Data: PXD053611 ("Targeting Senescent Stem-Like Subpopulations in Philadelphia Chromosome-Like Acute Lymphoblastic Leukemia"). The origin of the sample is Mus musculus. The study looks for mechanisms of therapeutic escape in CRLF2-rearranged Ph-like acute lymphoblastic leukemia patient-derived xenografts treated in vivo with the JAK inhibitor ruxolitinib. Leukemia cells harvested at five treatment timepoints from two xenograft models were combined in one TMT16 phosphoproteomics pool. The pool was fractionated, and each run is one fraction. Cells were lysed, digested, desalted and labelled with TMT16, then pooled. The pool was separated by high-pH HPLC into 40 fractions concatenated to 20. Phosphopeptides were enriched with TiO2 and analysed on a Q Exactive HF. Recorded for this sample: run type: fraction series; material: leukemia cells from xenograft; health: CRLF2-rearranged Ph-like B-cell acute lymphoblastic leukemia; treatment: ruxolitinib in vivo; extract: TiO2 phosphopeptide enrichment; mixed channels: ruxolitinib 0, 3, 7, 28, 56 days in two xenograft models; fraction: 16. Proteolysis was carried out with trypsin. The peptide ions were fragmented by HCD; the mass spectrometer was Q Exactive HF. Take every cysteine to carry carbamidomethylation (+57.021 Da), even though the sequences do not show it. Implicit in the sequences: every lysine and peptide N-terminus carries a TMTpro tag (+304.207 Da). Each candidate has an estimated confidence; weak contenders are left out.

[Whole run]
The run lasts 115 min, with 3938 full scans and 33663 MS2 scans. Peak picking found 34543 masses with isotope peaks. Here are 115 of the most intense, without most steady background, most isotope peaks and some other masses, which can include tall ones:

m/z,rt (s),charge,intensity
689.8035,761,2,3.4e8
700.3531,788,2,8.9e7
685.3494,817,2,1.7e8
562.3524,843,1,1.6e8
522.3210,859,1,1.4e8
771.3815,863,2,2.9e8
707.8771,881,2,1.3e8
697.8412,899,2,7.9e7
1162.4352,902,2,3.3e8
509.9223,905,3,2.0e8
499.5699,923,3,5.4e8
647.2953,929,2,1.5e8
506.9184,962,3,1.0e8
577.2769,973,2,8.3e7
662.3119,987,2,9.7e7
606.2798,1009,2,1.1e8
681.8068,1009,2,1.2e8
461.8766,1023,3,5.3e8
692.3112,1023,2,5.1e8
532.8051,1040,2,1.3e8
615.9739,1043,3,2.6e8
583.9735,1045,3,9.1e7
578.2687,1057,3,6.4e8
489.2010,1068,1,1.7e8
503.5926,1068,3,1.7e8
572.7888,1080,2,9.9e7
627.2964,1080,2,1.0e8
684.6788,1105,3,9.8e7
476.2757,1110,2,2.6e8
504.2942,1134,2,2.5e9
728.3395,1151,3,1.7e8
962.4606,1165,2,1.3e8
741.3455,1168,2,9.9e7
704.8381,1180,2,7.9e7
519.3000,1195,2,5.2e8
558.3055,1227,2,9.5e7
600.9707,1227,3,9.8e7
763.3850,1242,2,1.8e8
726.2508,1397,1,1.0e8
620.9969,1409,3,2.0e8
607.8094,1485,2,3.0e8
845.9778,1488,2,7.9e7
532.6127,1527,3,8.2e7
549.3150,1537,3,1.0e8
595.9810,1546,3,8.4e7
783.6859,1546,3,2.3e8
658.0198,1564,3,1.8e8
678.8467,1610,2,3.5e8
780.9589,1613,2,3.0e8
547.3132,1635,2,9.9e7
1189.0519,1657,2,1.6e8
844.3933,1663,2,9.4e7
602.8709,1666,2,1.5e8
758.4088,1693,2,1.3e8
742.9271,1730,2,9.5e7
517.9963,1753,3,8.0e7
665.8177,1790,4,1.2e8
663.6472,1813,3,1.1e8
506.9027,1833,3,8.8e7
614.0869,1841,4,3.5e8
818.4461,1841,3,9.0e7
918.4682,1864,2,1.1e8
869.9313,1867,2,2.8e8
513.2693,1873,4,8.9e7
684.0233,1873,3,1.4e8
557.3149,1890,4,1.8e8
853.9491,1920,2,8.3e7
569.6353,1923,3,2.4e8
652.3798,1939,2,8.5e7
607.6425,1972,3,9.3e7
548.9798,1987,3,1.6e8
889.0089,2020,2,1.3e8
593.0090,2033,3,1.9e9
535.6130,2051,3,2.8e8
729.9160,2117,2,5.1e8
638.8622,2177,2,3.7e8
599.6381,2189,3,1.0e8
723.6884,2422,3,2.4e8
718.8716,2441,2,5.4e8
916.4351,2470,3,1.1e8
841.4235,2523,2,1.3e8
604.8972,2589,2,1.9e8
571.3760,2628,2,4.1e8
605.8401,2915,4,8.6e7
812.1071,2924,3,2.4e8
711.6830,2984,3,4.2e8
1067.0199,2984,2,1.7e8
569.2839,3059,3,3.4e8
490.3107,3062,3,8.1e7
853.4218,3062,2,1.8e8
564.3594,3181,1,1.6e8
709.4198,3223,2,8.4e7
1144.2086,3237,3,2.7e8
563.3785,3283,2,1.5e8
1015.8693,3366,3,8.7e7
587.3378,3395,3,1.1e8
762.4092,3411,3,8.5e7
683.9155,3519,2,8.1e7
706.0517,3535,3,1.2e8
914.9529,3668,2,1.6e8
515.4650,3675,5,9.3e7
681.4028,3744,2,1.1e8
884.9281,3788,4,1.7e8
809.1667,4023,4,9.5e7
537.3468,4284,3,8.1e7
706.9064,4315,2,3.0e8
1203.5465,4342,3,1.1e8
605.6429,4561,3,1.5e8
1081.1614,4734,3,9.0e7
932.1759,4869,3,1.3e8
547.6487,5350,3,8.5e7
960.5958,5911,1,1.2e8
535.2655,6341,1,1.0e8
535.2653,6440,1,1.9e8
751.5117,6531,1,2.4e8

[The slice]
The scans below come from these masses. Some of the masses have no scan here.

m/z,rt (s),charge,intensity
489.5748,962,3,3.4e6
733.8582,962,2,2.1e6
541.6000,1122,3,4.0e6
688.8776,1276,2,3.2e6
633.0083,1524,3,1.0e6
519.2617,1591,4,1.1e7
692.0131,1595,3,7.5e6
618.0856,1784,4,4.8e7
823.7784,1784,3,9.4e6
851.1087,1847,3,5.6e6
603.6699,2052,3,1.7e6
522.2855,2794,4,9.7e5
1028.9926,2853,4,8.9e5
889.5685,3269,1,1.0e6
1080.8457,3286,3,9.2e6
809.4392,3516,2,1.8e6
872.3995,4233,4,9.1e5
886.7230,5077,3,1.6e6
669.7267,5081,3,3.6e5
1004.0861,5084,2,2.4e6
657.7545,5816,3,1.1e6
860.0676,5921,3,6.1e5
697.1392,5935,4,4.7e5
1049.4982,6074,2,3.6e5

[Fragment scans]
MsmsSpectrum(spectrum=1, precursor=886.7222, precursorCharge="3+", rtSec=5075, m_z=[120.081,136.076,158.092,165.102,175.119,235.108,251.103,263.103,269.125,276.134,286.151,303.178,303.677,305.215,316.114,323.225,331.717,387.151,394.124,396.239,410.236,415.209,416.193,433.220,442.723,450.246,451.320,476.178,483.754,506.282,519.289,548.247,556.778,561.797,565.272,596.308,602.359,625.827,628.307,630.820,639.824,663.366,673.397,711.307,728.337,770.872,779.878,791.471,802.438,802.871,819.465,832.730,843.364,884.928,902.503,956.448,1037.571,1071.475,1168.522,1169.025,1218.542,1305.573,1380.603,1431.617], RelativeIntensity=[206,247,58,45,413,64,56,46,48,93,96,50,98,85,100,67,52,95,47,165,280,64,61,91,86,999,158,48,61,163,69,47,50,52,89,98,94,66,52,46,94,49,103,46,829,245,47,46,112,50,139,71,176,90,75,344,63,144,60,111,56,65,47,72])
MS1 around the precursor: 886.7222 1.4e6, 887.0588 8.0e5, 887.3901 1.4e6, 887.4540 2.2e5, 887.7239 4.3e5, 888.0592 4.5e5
Putative peptide: RSAAEM[Oxidation]YGS[Phospho]SFDLDYDFQR
Certainty: very high, 98%
Ions assigned: imm(F) (120.08), imm(Y) (136.08), y1-NH3 (158.09), y1 (175.12), internal SF (235.11), internal FD (263.10), internal FQ (276.13), y2-NH3 (286.15), y2 (303.18), intact tag (305.22), internal DYD (394.12), b5(2+) (410.24), y3-NH3 (433.22), y3 (450.25), b6(2+) (483.75), y4-NH3 (548.25), y4 (565.27), b3-NH3 (602.36), b9-H3PO4(2+) (628.31), b4-NH3 (673.40), y5-NH3 (711.31), y5 (728.34), a5 (791.47), b5-NH3 (802.44), b12-H3PO4(2+) (802.87), b5 (819.47), y6 (843.36), b6-CH4SO (902.50), y7 (956.45), y8 (1071.48), y9 (1218.54), y10 (1305.57), y12-H3PO4 (1431.62)

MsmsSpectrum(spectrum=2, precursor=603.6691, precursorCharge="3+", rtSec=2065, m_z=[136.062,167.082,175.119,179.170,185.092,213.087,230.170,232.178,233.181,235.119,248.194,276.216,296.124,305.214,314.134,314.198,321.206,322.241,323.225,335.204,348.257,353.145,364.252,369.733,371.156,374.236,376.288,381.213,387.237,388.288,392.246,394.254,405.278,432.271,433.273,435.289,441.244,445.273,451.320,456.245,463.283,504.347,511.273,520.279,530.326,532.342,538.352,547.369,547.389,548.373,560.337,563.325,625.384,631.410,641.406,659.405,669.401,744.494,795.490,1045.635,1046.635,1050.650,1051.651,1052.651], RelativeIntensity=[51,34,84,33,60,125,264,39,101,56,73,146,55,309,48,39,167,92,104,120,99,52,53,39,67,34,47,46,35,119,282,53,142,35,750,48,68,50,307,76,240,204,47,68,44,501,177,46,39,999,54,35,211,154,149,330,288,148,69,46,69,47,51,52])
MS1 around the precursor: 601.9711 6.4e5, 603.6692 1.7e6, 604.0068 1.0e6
Putative peptide: QMHPDTGISSK
Certainty: very high, 99%
Ions assigned: internal PDT-H2O (296.12), intact tag (305.21), internal PDT (314.13), internal PDTG (371.16), a1 (405.28), b1 (433.27), y1 (451.32), y2 (538.35), y3 (625.38), y5 (795.49)

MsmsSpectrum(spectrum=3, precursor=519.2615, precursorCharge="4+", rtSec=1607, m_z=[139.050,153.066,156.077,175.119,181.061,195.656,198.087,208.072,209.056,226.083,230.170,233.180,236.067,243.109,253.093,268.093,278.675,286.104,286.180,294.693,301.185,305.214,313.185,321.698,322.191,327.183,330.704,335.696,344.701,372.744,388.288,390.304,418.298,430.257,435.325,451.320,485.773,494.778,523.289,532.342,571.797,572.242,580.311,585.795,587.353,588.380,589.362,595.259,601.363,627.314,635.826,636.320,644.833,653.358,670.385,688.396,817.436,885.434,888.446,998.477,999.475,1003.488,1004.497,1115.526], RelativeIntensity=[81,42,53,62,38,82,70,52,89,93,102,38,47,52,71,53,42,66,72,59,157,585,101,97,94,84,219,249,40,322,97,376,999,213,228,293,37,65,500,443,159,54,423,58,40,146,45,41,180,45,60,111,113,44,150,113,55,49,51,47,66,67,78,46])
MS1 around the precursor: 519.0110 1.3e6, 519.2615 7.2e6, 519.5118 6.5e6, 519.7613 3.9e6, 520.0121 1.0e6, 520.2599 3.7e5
Putative peptide: LNS[Phospho]SENGEDRHK
Certainty: high, 90%
Alternative assignments: LNSS[Phospho]ENGEDRHK - very low, 10%
The peaks do not settle the modification site.
Ions assigned (best match): y2-NH3(2+) (286.18), y2(2+) (294.69), intact tag (305.21), y3(2+) (372.74), a1 (390.30), b1 (418.30), y4(2+) (430.26), y1 (451.32), y5-H2O(2+) (485.77), y5(2+) (494.78), y6(2+) (523.29), b2 (532.34), y7-NH3(2+) (571.80), y7(2+) (580.31), y2 (588.38), b3-H3PO4 (601.36), y8-H2O(2+) (635.83), y8-NH3(2+) (636.32), y8(2+) (644.83), b4-H3PO4 (688.40), b5-H3PO4 (817.44)

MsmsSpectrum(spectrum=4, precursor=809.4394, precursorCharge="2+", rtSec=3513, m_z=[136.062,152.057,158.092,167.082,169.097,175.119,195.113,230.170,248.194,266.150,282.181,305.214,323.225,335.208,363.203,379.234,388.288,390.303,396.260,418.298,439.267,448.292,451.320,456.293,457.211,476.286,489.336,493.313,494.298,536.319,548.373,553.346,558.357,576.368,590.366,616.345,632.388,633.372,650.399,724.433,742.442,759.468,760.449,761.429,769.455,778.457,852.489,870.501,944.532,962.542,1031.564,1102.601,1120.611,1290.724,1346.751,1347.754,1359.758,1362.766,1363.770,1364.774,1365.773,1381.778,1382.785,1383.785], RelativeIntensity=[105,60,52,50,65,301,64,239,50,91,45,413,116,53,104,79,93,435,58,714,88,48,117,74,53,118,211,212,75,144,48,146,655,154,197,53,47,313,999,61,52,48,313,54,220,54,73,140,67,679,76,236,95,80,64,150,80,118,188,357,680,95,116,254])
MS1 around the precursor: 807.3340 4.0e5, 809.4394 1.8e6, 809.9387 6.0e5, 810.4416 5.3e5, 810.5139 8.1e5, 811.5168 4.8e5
Putative peptide: IAS[Phospho]PSQPPPALR
Certainty: high, 90%
Alternative assignments: IASPS[Phospho]QPPPALR - very low, 10%
The peaks do not settle the modification site.
Ions assigned (best match): y1-NH3 (158.09), internal PA (169.10), y1 (175.12), internal PP (195.11), internal PPA (266.15), internal PAL (282.18), intact tag (305.21), internal PPPA (363.20), internal PPAL (379.23), a1 (390.30), b1 (418.30), y4-NH3 (439.27), y4 (456.29), internal PPPAL (476.29), b2 (489.34), y5-NH3 (536.32), y5 (553.35), b3-H3PO4 (558.36), y6-NH3 (633.37), y6 (650.40), b5-H3PO4 (742.44), parent-H3PO4(2+) (760.45), y7-NH3 (761.43), y7 (778.46), b6-H3PO4 (870.50), y9-H2O (944.53), y9 (962.54), y10-H3PO4 (1031.56), y11-H3PO4 (1102.60)

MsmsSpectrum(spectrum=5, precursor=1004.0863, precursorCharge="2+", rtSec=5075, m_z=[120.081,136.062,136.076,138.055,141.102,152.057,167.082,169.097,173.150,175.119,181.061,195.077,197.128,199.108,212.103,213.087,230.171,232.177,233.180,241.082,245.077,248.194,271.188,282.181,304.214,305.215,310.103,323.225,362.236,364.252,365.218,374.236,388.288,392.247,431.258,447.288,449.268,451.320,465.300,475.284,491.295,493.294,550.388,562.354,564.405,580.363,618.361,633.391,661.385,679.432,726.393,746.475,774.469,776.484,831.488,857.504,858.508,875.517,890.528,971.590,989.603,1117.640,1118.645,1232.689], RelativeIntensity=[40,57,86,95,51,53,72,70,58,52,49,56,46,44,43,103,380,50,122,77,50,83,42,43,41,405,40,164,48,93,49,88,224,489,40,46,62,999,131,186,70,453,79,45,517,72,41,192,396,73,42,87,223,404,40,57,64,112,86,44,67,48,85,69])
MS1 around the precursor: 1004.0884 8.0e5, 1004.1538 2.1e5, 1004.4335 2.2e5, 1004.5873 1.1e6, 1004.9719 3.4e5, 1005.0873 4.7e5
Putative peptide: STPAITLENPDIK
Certainty: very high, 99%
Ions assigned: internal PA-CO (141.10), internal PA (169.10), internal TP (199.11), internal NP (212.10), internal PD (213.09), internal PAI (282.18), intact tag (305.22), a1 (364.25), b1 (392.25), y1 (451.32), a2 (465.30), b2-H2O (475.28), b2 (493.29), a3 (562.35), y2 (564.41), a4 (633.39), b4 (661.39), y3 (679.43), a5 (746.48), b5 (774.47), y4 (776.48), b6-H2O (857.50), b6 (875.52), y5 (890.53), b8 (1117.64)

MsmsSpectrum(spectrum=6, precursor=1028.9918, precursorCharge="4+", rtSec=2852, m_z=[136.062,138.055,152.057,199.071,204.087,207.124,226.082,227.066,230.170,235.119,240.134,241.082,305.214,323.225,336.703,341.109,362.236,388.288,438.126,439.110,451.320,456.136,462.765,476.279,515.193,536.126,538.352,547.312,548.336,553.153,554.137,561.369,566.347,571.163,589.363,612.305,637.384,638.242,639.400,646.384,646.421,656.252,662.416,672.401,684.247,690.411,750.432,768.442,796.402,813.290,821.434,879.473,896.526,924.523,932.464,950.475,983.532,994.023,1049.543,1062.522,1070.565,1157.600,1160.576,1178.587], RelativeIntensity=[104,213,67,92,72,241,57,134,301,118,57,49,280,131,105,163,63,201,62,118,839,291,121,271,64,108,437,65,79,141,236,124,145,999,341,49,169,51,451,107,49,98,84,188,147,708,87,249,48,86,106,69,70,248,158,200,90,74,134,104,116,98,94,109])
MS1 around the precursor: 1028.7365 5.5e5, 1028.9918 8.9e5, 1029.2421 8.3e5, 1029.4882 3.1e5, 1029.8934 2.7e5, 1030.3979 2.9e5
Putative peptide: GNLTPHPAACDKDGQTDS[Phospho]AAEESSSQETSK selected as M+2
Certainty: low, 55%
Alternative assignments: GNLTPHPAACDKDGQT[Phospho]DSAAEESSSQETSK selected as M+2 - very low, 30%; anything else - very low, 15%
The peaks do not settle the modification site.
Ions assigned (best match): internal PH-CO (207.12), internal PH (235.12), internal PAA (240.13), intact tag (305.21), b1 (362.24), y1 (451.32), b6(2+) (462.77), b2 (476.28), internal PAACD (515.19), y2 (538.35), internal DK (548.34), a3 (561.37), b3 (589.36), y3 (639.40), a4 (662.42), b4-H2O (672.40), b4 (690.41), y4-H2O (750.43), y4 (768.44), b17(3+) (796.40), y5-NH3 (879.47), a6 (896.53), b6 (924.52), y6 (983.53), y7 (1070.57), y8 (1157.60)

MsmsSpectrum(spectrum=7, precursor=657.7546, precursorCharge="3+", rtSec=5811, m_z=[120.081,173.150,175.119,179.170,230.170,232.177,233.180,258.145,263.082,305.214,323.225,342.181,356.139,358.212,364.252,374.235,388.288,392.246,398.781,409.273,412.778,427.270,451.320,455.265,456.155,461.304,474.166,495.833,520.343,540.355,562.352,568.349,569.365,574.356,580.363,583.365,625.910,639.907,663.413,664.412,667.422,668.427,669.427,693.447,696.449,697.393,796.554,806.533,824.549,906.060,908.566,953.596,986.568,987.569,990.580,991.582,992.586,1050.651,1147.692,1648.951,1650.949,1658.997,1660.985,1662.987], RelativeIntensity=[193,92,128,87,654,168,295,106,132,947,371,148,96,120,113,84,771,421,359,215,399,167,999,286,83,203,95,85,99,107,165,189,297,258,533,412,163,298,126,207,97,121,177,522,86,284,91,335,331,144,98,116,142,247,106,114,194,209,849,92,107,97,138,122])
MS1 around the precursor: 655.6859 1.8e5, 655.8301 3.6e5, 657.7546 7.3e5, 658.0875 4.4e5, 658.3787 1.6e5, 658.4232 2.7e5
Putative peptide: SKPPFLLEK
Certainty: very high, 99%
Ions assigned: imm(F) (120.08), intact tag (305.21), internal PPF (342.18), internal PFL (358.21), a1 (364.25), b1 (392.25), b2(2+) (412.78), y1 (451.32), internal PPFL (455.27), b3(2+) (461.30), y2-H2O (562.35), internal PPFLL (568.35), y7(2+) (574.36), y2 (580.36), b5(2+) (583.37), b6(2+) (639.91), y3 (693.45), b7(2+) (696.45), internal PPFLLE (697.39), a2 (796.55), y4 (806.53), b2 (824.55), y5 (953.60), y6 (1050.65)

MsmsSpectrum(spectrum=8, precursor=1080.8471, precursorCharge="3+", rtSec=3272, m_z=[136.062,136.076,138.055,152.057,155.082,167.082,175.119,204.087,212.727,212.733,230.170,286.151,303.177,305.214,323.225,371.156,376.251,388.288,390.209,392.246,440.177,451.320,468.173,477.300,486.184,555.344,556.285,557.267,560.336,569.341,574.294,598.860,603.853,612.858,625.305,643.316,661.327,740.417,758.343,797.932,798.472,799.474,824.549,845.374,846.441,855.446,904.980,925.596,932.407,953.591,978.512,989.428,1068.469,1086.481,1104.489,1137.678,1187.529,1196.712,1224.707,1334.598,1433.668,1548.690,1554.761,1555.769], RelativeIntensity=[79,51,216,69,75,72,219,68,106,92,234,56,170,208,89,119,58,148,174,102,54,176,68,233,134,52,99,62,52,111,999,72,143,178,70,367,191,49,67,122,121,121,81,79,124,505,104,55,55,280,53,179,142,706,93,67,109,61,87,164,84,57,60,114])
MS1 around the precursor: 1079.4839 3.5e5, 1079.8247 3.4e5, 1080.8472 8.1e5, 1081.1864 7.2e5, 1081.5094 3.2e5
Putative peptide: SKEPSSPGTDDVFTPGSSDS[Phospho]PSSQR
Certainty: high, 90%
Alternative assignments: SKEPSSPGTDDVFTPGSS[Phospho]DSPSSQR - very low, 5%
The peaks do not settle the modification site.
Ions assigned (best match): internal PG (155.08), y1 (175.12), y2-NH3 (286.15), y2 (303.18), intact tag (305.21), internal PGTD (371.16), y3 (390.21), b1 (392.25), b3(2+) (477.30), internal PGTDD (486.18), y5-H2O (556.29), y5-NH3 (557.27), b5-H2O(2+) (560.34), b5(2+) (569.34), y5 (574.29), b6-H2O(2+) (603.85), b6(2+) (612.86), y6-H3PO4 (643.32), b9(2+) (740.42), y7-H3PO4 (758.34), b10(2+) (797.93), b2 (824.55), y8-H3PO4 (845.37), b11-H2O(2+) (846.44), b11(2+) (855.45), b12(2+) (904.98), a3 (925.60), y9-H3PO4 (932.41), b3 (953.59), b13(2+) (978.51), y10-H3PO4 (989.43), y11-H3PO4 (1086.48), b5 (1137.68), y12-H3PO4 (1187.53), a6 (1196.71), b6 (1224.71), y13-H3PO4 (1334.60), y14-H3PO4 (1433.67), y15-H3PO4 (1548.69)

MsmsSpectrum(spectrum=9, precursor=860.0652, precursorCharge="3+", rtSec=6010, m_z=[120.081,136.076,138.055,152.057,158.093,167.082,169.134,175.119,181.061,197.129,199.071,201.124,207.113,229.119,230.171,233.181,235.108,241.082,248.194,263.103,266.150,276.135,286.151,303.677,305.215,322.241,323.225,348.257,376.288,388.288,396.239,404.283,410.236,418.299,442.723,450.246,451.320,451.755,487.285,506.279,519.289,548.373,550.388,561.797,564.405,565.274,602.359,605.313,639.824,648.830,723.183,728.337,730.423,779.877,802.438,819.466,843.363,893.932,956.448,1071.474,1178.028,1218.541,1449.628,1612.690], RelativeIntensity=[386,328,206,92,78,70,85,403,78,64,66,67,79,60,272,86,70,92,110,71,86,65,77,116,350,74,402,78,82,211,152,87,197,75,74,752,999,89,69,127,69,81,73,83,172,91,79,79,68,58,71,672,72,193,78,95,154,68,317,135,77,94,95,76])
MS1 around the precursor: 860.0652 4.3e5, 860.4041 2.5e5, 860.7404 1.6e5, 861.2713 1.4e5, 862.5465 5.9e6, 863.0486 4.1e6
Compared with scan 1, the neutral mass is about 79.97 Da lighter. Shared peaks include that scan's y1, y3, y4, y5, y6, y7, y8 and y9.
Putative peptide: RSAAEM[Oxidation]YGSSFDLDYDFQR
Certainty: very high, 99%
Ions assigned: imm(F) (120.08), imm(Y) (136.08), y1-NH3 (158.09), y1 (175.12), internal DL-CO (201.12), internal SF-CO (207.11), internal DL (229.12), internal SF (235.11), internal FD (263.10), internal FQ (276.14), y2-NH3 (286.15), intact tag (305.22), b5(2+) (410.24), y3 (450.25), y4 (565.27), b3-NH3 (602.36), y5 (728.34), b5-NH3 (802.44), b5 (819.47), y6 (843.36), y7 (956.45), y8 (1071.47), y9 (1218.54), y12 (1449.63), y13 (1612.69)

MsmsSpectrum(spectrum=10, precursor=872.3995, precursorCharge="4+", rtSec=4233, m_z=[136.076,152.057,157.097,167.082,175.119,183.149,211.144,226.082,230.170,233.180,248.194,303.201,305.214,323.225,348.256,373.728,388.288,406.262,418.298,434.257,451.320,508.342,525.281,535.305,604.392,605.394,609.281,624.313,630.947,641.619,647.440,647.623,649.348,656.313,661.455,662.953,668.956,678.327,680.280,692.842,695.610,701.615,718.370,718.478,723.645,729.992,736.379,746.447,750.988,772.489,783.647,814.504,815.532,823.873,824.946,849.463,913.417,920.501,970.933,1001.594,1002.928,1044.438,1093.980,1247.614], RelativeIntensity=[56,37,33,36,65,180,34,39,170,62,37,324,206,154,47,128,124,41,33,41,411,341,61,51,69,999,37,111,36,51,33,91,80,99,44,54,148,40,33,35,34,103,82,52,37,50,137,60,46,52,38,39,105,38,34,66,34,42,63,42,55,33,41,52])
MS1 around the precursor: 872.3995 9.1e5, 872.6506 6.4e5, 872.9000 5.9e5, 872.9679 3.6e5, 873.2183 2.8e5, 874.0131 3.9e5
Putative peptide: GRLDSSEM[Oxidation]DHS[Phospho]ENEDYTMSSPLPGK
Certainty: moderate, 80%
Alternative assignments: GRLDSSEM[Oxidation]DHSENEDYTMSS[Phospho]PLPGK - very low, 5%; anything else - very low, 15%
The peaks do not settle the modification site.
Ions assigned (best match): imm(Y) (136.08), internal PL-CO (183.15), internal PL (211.14), y3(2+) (303.20), intact tag (305.21), b4(2+) (373.73), y1 (451.32), y2 (508.34), b7(2+) (525.28), y3 (605.39), b9(2+) (656.31), b15(3+) (701.62), y4 (718.48), b4 (746.45), y5 (815.53), b12-H3PO4(2+) (823.87), b15-H3PO4(2+) (1002.93), b9-CH4SO (1247.61)

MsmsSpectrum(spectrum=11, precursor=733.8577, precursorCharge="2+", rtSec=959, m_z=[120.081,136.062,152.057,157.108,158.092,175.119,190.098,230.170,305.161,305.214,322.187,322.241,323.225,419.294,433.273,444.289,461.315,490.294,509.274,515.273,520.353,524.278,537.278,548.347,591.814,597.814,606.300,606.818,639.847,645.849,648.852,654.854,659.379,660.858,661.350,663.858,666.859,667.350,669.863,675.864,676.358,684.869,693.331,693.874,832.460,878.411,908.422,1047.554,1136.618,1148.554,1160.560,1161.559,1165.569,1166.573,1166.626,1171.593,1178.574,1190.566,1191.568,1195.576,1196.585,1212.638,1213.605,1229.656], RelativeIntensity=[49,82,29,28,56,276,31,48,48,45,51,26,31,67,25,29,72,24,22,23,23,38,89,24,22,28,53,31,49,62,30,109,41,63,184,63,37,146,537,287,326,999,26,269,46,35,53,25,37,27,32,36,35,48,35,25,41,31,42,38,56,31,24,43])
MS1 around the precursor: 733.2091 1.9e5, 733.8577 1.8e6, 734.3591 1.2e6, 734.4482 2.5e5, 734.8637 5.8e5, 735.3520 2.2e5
Putative peptide: RSQSS[Phospho]SQFR
Certainty: high, 95%
Ions assigned: imm(F) (120.08), y1-H2O (157.11), y1-NH3 (158.09), y1 (175.12), y2-NH3 (305.16), intact tag (305.21), y2 (322.19), b1 (461.32), a2 (520.35), b7-H3PO4(2+) (524.28), y4 (537.28), b2 (548.35), b8-H3PO4(2+) (597.81), y5-H3PO4 (606.30), b3-NH3 (659.38), parent-H3PO4(2+) (684.87), y6-H3PO4 (693.33), b5-H3PO4 (832.46), y8-H3PO4 (908.42), b7-H3PO4 (1047.55)

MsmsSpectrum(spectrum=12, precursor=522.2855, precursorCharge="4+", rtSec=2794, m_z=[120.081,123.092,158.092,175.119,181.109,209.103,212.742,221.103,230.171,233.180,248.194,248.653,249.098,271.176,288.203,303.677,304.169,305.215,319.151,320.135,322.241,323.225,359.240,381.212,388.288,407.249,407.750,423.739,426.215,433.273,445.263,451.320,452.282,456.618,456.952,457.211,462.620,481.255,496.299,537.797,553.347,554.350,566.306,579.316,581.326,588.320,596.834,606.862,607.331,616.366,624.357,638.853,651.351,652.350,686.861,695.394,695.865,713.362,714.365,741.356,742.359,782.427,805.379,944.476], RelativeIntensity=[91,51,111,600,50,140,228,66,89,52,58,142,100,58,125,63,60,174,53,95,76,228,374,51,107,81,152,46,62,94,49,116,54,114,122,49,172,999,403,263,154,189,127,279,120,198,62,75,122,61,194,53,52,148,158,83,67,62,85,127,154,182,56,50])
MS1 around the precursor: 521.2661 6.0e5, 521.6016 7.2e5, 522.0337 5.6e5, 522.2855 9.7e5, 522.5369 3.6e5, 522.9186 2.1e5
Putative peptide: QQREDITQSAQHALR selected as M+1
Certainty: very high, 99%
Ions assigned: y1-NH3 (158.09), y1 (175.12), internal HA-CO (181.11), internal HA (209.10), y4(2+) (248.65), y2-NH3 (271.18), y2 (288.20), y8(3+) (304.17), intact tag (305.22), y3 (359.24), b4(2+) (423.74), b1 (433.27), b5(2+) (481.26), y4 (496.30), b6(2+) (537.80), b7-H2O(2+) (579.32), b7(2+) (588.32), y5-NH3 (607.33), y5 (624.36), b8(2+) (652.35), b9-H2O(2+) (686.86), y6 (695.39), b9(2+) (695.87), y7 (782.43), b5-NH3 (944.48)

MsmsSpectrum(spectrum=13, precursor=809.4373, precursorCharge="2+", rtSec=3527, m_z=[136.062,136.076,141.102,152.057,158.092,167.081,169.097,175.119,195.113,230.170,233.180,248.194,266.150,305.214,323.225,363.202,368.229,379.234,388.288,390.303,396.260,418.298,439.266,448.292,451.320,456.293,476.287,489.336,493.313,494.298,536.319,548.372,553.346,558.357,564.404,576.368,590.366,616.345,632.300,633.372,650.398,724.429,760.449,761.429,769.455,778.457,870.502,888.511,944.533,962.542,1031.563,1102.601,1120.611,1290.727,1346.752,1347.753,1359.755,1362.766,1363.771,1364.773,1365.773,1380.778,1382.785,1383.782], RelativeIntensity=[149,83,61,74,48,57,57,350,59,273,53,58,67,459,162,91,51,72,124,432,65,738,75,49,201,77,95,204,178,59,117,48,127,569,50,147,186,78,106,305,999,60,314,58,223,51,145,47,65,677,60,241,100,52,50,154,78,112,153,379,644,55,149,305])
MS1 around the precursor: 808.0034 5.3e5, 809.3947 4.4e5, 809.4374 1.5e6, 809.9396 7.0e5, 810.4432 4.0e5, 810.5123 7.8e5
Same precursor as scan 4 and at about the same time. The peaks in common include scan 4's b1, b2, y1, y4, y5, y6, y7 and y9.
Putative peptide: IAS[Phospho]PSQPPPALR
Certainty: high, 95%
Ions assigned: internal PA-CO (141.10), y1-NH3 (158.09), internal PA (169.10), y1 (175.12), internal PP (195.11), internal PPA (266.15), intact tag (305.21), internal PPPA (363.20), internal PPAL (379.23), a1 (390.30), b1 (418.30), y4-NH3 (439.27), y4 (456.29), internal PPPAL (476.29), b2 (489.34), y5-NH3 (536.32), y5 (553.35), b3-H3PO4 (558.36), y6-NH3 (633.37), y6 (650.40), parent-H3PO4(2+) (760.45), y7-NH3 (761.43), y7 (778.46), b6-H3PO4 (870.50), y9-H2O (944.53), y9 (962.54), y10-H3PO4 (1031.56), y11-H3PO4 (1102.60)

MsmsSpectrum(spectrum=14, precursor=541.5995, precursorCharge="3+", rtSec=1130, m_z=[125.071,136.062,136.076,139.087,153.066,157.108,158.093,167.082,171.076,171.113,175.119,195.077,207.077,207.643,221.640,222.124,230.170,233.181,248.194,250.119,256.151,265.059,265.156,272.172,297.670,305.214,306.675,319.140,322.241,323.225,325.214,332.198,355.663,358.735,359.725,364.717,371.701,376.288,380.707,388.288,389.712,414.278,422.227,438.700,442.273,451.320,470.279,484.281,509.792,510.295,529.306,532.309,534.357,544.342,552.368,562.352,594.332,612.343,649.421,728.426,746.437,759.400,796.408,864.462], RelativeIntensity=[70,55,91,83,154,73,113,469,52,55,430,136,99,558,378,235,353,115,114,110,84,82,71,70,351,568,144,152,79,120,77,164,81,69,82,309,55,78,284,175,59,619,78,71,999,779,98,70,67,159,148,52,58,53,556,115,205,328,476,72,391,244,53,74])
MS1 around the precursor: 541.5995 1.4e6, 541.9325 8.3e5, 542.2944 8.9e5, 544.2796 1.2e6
Putative peptide: HST[Phospho]PS[Phospho]PTK
Certainty: very high, 98%
Ions assigned: b1(2+) (221.64), b2-H2O(2+) (256.15), b2(2+) (265.16), intact tag (305.21), b3-H3PO4(2+) (306.68), y3(2+) (325.21), b3(2+) (355.66), y4-H3PO4(2+) (359.73), a1 (414.28), b5-H3PO4(2+) (438.70), b1 (442.27), y1 (451.32), b2 (529.31), y2-H2O (534.36), y2 (552.37), b3-H3PO4 (612.34), y3 (649.42)

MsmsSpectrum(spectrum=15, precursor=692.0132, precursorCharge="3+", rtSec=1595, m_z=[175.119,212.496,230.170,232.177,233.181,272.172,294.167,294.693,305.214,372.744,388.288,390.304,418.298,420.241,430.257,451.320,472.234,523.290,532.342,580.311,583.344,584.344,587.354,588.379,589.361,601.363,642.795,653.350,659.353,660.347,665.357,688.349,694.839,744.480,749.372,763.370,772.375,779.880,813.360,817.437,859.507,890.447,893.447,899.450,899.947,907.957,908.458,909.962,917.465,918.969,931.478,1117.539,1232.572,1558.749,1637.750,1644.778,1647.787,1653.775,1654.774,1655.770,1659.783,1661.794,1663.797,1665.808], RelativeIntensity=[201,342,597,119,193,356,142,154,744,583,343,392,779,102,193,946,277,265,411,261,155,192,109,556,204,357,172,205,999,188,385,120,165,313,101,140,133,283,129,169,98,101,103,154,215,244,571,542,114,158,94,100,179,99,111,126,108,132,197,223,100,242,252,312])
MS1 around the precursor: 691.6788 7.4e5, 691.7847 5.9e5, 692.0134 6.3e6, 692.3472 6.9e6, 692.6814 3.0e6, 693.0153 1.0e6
Same neutral mass as scan 3, in a different charge state and at about the same time. The peaks in common include that scan's b2, y1, y2, y2(2+), y3(2+), y4(2+), y6(2+) and y7(2+).
Putative peptide: LNS[Phospho]SENGEDRHK
Certainty: very high, 98%
Ions assigned: internal RH (294.17), y2(2+) (294.69), intact tag (305.21), y3(2+) (372.74), a1 (390.30), b1 (418.30), y4(2+) (430.26), y1 (451.32), y6(2+) (523.29), b2 (532.34), y7(2+) (580.31), y2 (588.38), b3-H3PO4 (601.36), parent-H3PO4(3+) (659.35), y9(2+) (688.35), b10-H3PO4(2+) (694.84), y3 (744.48), b11-H3PO4(2+) (763.37), y11-H3PO4(2+) (779.88), b5-H3PO4 (817.44), y4 (859.51), b6-H3PO4 (931.48), b8-H3PO4 (1117.54), b9-H3PO4 (1232.57), y11-H3PO4 (1558.75)

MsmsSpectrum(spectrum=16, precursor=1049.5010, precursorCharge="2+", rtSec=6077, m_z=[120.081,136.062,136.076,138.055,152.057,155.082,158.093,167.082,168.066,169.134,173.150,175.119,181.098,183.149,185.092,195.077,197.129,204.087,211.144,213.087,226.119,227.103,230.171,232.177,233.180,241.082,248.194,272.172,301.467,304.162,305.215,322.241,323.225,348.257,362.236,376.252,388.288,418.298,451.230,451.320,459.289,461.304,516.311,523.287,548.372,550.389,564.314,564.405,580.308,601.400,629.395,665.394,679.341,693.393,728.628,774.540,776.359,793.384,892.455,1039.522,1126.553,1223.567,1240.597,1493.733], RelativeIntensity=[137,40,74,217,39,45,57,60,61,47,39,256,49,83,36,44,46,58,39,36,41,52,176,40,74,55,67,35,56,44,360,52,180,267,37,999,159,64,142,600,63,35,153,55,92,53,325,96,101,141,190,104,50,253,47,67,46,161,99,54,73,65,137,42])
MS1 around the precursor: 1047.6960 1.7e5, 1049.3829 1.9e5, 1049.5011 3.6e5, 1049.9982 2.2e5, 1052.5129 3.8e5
Putative peptide: AT[Phospho]GIMNSFVNDIFER
Certainty: very high, 99%
Ions assigned: imm(F) (120.08), y1-NH3 (158.09), y1 (175.12), y2 (304.16), intact tag (305.22), a1 (348.26), b1 (376.25), y3 (451.23), b2-H3PO4 (459.29), b3-H3PO4 (516.31), y4 (564.31), b4-H3PO4 (629.40), y5 (679.34), y6-NH3 (776.36), y6 (793.38), y7 (892.46), y8 (1039.52), y9 (1126.55), y10-NH3 (1223.57), y10 (1240.60)

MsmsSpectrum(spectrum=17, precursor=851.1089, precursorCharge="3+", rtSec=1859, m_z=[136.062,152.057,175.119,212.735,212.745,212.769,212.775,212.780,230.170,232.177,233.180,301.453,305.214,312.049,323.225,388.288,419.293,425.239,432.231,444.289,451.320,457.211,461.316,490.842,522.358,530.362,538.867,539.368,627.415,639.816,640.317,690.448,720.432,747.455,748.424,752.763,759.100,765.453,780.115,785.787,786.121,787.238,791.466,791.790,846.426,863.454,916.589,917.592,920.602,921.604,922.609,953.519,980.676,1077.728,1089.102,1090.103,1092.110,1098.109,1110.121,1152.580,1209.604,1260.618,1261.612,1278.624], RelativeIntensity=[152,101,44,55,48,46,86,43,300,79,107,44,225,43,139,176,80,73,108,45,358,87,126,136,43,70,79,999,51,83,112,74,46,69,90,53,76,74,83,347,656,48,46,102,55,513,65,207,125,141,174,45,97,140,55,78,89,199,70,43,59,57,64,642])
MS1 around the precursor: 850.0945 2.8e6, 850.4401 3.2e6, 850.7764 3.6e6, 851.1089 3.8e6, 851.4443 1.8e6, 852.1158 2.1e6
Putative peptide: none found

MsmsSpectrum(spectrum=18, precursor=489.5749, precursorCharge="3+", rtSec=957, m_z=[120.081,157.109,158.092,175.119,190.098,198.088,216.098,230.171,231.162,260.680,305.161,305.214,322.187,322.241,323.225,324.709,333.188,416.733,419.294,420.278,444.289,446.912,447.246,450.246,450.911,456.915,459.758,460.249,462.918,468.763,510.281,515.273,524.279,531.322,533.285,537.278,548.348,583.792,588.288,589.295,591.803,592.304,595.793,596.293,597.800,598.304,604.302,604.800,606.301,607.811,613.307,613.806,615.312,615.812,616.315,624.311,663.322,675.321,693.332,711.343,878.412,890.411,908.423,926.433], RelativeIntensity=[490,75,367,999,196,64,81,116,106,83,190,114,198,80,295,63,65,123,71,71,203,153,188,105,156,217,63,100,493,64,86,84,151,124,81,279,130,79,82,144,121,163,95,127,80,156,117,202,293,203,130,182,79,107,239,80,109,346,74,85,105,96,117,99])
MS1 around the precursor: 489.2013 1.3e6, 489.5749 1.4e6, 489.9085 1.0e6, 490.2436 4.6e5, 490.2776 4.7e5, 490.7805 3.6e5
Same neutral mass as scan 11, at another charge and at about the same time. A modification may sit on another residue here, which would move the fragments between the two sites. Recurring here: that scan's b2, y1, y2 and y4.
Putative peptide: RSQS[Phospho]SSQFR
Certainty: low, 50%
Alternative assignments: RSQSS[Phospho]SQFR - low, 45%
The peaks do not settle the modification site.
Ions assigned (best match): imm(F) (120.08), y1-H2O (157.11), y1-NH3 (158.09), y1 (175.12), internal SQ-H2O (198.09), internal SQ (216.10), b1(2+) (231.16), y2-NH3 (305.16), intact tag (305.21), y2 (322.19), b5-H3PO4(2+) (416.73), y3 (450.25), parent-H3PO4(3+) (456.92), b6-H3PO4(2+) (460.25), b7-H3PO4(2+) (524.28), b2-NH3 (531.32), y4 (537.28), b2 (548.35), y5-H2O (606.30), y5 (624.31), y6-H3PO4 (693.33), y8-H3PO4 (908.42)

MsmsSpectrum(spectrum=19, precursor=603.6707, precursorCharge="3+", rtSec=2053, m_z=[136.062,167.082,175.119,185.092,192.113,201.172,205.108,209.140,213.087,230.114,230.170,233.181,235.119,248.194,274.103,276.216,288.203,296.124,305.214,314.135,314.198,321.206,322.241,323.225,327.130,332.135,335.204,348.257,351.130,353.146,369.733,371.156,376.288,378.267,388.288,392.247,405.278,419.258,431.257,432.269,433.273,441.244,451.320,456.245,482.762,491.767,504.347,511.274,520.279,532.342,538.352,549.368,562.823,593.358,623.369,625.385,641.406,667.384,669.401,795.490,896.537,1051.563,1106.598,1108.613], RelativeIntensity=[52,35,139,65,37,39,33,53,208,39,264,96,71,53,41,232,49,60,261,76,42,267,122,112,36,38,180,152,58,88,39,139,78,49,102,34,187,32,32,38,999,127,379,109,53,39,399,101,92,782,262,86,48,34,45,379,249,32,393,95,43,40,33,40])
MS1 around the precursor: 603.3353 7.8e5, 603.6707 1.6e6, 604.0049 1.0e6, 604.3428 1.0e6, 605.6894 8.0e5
Same precursor as scan 2 and at about the same time. Recurring here: scan 2's b1, y1, y2, y3 and y5.
Putative peptide: QMHPDTGISSK
Certainty: high, 90%
Ions assigned: internal DTG (274.10), internal PDT-H2O (296.12), intact tag (305.21), internal PDT (314.14), internal PDTG (371.16), a1 (405.28), b1 (433.27), y1 (451.32), y2 (538.35), y3 (625.39), y5 (795.49), y6 (896.54), y8 (1108.61)

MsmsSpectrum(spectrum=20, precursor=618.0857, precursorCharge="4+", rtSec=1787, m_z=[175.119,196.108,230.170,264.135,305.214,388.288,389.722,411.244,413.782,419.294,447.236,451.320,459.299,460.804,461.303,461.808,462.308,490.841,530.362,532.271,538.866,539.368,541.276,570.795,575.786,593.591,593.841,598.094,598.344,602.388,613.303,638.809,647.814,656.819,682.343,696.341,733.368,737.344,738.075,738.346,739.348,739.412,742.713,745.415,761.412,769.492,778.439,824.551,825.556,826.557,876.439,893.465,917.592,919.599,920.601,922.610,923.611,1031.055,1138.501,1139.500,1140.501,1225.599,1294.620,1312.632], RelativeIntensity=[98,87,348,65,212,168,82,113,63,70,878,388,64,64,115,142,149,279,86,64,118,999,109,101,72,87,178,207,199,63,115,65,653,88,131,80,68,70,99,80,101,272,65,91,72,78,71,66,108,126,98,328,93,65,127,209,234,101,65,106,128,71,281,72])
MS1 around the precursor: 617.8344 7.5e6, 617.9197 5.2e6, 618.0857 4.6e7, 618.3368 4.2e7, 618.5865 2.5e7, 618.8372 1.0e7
Putative peptide: RTSEDTSSGS[Phospho]PPKK
Certainty: high, 95%
Ions assigned: intact tag (305.21), b4(2+) (389.72), b5(2+) (447.24), y1 (451.32), y3(2+) (490.84), internal PK (530.36), b7-H2O(2+) (532.27), y4(2+) (539.37), b7(2+) (541.28), b8-H2O(2+) (575.79), parent-H3PO4(4+) (593.59), parent-H3PO4(4+) M+1 (593.84), y6-H3PO4(2+) (602.39), b9(2+) (613.30), b10-H3PO4(2+) (647.81), b11-H3PO4(2+) (696.34), b4-NH3 (761.41), b4 (778.44), b5-NH3 (876.44), b5 (893.47), b9 (1225.60), b10-H3PO4 (1294.62)

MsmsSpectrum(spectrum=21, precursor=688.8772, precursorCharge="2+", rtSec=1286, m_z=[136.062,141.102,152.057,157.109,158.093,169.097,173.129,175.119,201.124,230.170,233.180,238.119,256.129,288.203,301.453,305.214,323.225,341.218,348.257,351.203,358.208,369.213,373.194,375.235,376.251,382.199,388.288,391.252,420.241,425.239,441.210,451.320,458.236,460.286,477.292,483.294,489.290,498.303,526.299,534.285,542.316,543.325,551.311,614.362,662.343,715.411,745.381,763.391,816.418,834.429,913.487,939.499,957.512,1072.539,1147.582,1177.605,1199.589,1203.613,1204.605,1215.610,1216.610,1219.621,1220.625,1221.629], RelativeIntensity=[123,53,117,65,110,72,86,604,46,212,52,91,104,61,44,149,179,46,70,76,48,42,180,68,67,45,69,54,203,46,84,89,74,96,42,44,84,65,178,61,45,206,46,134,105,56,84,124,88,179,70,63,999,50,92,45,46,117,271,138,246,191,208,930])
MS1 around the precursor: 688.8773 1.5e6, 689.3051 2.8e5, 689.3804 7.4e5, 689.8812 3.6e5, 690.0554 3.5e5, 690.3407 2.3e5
Putative peptide: DGGQTAPASIR
Certainty: very high, 99%
Ions assigned: internal AP-CO (141.10), y1-H2O (157.11), y1-NH3 (158.09), internal AP (169.10), internal SI-CO (173.13), y1 (175.12), internal SI (201.12), internal PAS-H2O (238.12), internal PAS (256.13), y2 (288.20), intact tag (305.21), y7(2+) (358.21), internal PASI (369.21), y3 (375.24), b1 (420.24), y5-NH3 (526.30), b3 (534.29), y5 (543.33), y6 (614.36), b4 (662.34), y7 (715.41), b5-H2O (745.38), b5 (763.39), b6-H2O (816.42), b6 (834.43), y10-H2O (939.50), y10 (957.51)

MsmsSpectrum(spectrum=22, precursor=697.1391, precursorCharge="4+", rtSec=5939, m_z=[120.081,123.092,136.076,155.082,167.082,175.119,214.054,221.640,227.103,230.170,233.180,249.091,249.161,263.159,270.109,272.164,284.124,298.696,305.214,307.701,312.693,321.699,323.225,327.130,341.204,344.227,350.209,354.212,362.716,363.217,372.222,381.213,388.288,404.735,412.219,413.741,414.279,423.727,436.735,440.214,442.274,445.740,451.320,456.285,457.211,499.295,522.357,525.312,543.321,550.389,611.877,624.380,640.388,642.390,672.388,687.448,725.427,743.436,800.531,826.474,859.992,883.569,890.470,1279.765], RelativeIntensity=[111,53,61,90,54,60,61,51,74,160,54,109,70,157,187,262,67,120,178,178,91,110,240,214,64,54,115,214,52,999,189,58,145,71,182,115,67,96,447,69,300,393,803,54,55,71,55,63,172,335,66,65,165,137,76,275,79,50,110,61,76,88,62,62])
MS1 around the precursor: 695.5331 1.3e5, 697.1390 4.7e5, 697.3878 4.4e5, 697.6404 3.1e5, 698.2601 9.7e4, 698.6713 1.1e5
Putative peptide: HTVTM[Oxidation]IPGDGIGPELM[Oxidation]LHVK
Certainty: very high, 99%
Ions assigned: internal PG (155.08), b1(2+) (221.64), internal PE (227.10), internal TM[Oxidation] (249.09), b2-H2O(2+) (263.16), internal PGD (270.11), b2(2+) (272.16), internal GPE (284.12), intact tag (305.21), b3-H2O(2+) (312.69), b3(2+) (321.70), internal PGDG (327.13), y3(2+) (344.23), b4-H2O(2+) (363.22), b4(2+) (372.22), a1 (414.28), b5-H2O(2+) (436.74), internal PGDGI (440.21), b1 (442.27), b5(2+) (445.74), y1 (451.32), b2-H2O (525.31), b2 (543.32), y2 (550.39), b3-H2O (624.38), y9-CH4SO(2+) (640.39), b3 (642.39), y9(2+) (672.39), y3 (687.45), b4-H2O (725.43), b4 (743.44), y4 (800.53), b5-CH4SO (826.47), y5-CH4SO (883.57), b5 (890.47), y9-CH4SO (1279.77)

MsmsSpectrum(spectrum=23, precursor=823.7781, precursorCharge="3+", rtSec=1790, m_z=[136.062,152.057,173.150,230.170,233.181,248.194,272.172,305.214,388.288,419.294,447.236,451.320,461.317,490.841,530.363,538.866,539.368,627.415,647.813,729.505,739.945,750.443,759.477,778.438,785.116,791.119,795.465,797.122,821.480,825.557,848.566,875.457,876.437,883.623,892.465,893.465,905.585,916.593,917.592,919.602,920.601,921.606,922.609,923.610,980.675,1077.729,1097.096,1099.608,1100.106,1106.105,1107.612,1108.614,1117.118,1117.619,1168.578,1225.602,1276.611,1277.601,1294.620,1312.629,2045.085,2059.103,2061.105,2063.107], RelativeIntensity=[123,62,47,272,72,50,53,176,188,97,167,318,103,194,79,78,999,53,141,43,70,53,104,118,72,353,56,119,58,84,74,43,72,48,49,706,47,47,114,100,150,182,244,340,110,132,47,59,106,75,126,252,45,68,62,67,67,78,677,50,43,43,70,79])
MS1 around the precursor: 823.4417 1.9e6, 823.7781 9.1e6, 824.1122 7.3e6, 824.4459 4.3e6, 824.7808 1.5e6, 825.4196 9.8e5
Same neutral mass as scan 20, at another charge and at about the same time. Recurring here: scan 20's b4, b5, b5(2+), b9, y1, y3(2+) and y4(2+).
Putative peptide: RTSEDTSSGS[Phospho]PPKK
Certainty: very high, 99%
Ions assigned: intact tag (305.21), b5(2+) (447.24), y1 (451.32), b1 (461.32), y3(2+) (490.84), internal PK (530.36), y4(2+) (539.37), internal PPK (627.42), b10-H3PO4(2+) (647.81), y9-H3PO4(2+) (739.95), a4 (750.44), b4 (778.44), parent-H3PO4(3+) (791.12), b5-H2O (875.46), b5-NH3 (876.44), y2 (883.62), b5 (893.47), y3 (980.68), y4 (1077.73), b8 (1168.58), b9 (1225.60), b10-H3PO4 (1294.62)

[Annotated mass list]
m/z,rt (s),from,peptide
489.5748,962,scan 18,RSQS[Phospho]SSQFR (site uncertain)
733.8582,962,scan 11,RSQSS[Phospho]SQFR
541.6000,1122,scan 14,HST[Phospho]PS[Phospho]PTK
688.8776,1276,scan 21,DGGQTAPASIR
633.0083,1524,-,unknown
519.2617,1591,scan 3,LNS[Phospho]SENGEDRHK (site uncertain)
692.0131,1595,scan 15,LNS[Phospho]SENGEDRHK
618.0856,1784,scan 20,RTSEDTSSGS[Phospho]PPKK
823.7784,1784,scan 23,RTSEDTSSGS[Phospho]PPKK
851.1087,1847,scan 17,unknown
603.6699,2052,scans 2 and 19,QMHPDTGISSK
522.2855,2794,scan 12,QQREDITQSAQHALR selected as M+1
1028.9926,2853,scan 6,GNLTPHPAACDKDGQTDS[Phospho]AAEESSSQETSK selected as M+2 (site uncertain)
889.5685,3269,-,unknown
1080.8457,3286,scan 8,SKEPSSPGTDDVFTPGSSDS[Phospho]PSSQR (site uncertain)
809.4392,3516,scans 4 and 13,IAS[Phospho]PSQPPPALR
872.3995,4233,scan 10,GRLDSSEM[Oxidation]DHS[Phospho]ENEDYTMSSPLPGK (site uncertain)
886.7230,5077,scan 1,RSAAEM[Oxidation]YGS[Phospho]SFDLDYDFQR
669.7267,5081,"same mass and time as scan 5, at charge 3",STPAITLENPDIK
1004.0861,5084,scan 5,STPAITLENPDIK
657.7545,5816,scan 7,SKPPFLLEK
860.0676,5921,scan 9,RSAAEM[Oxidation]YGSSFDLDYDFQR
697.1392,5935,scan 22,HTVTM[Oxidation]IPGDGIGPELM[Oxidation]LHVK
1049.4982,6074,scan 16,AT[Phospho]GIMNSFVNDIFER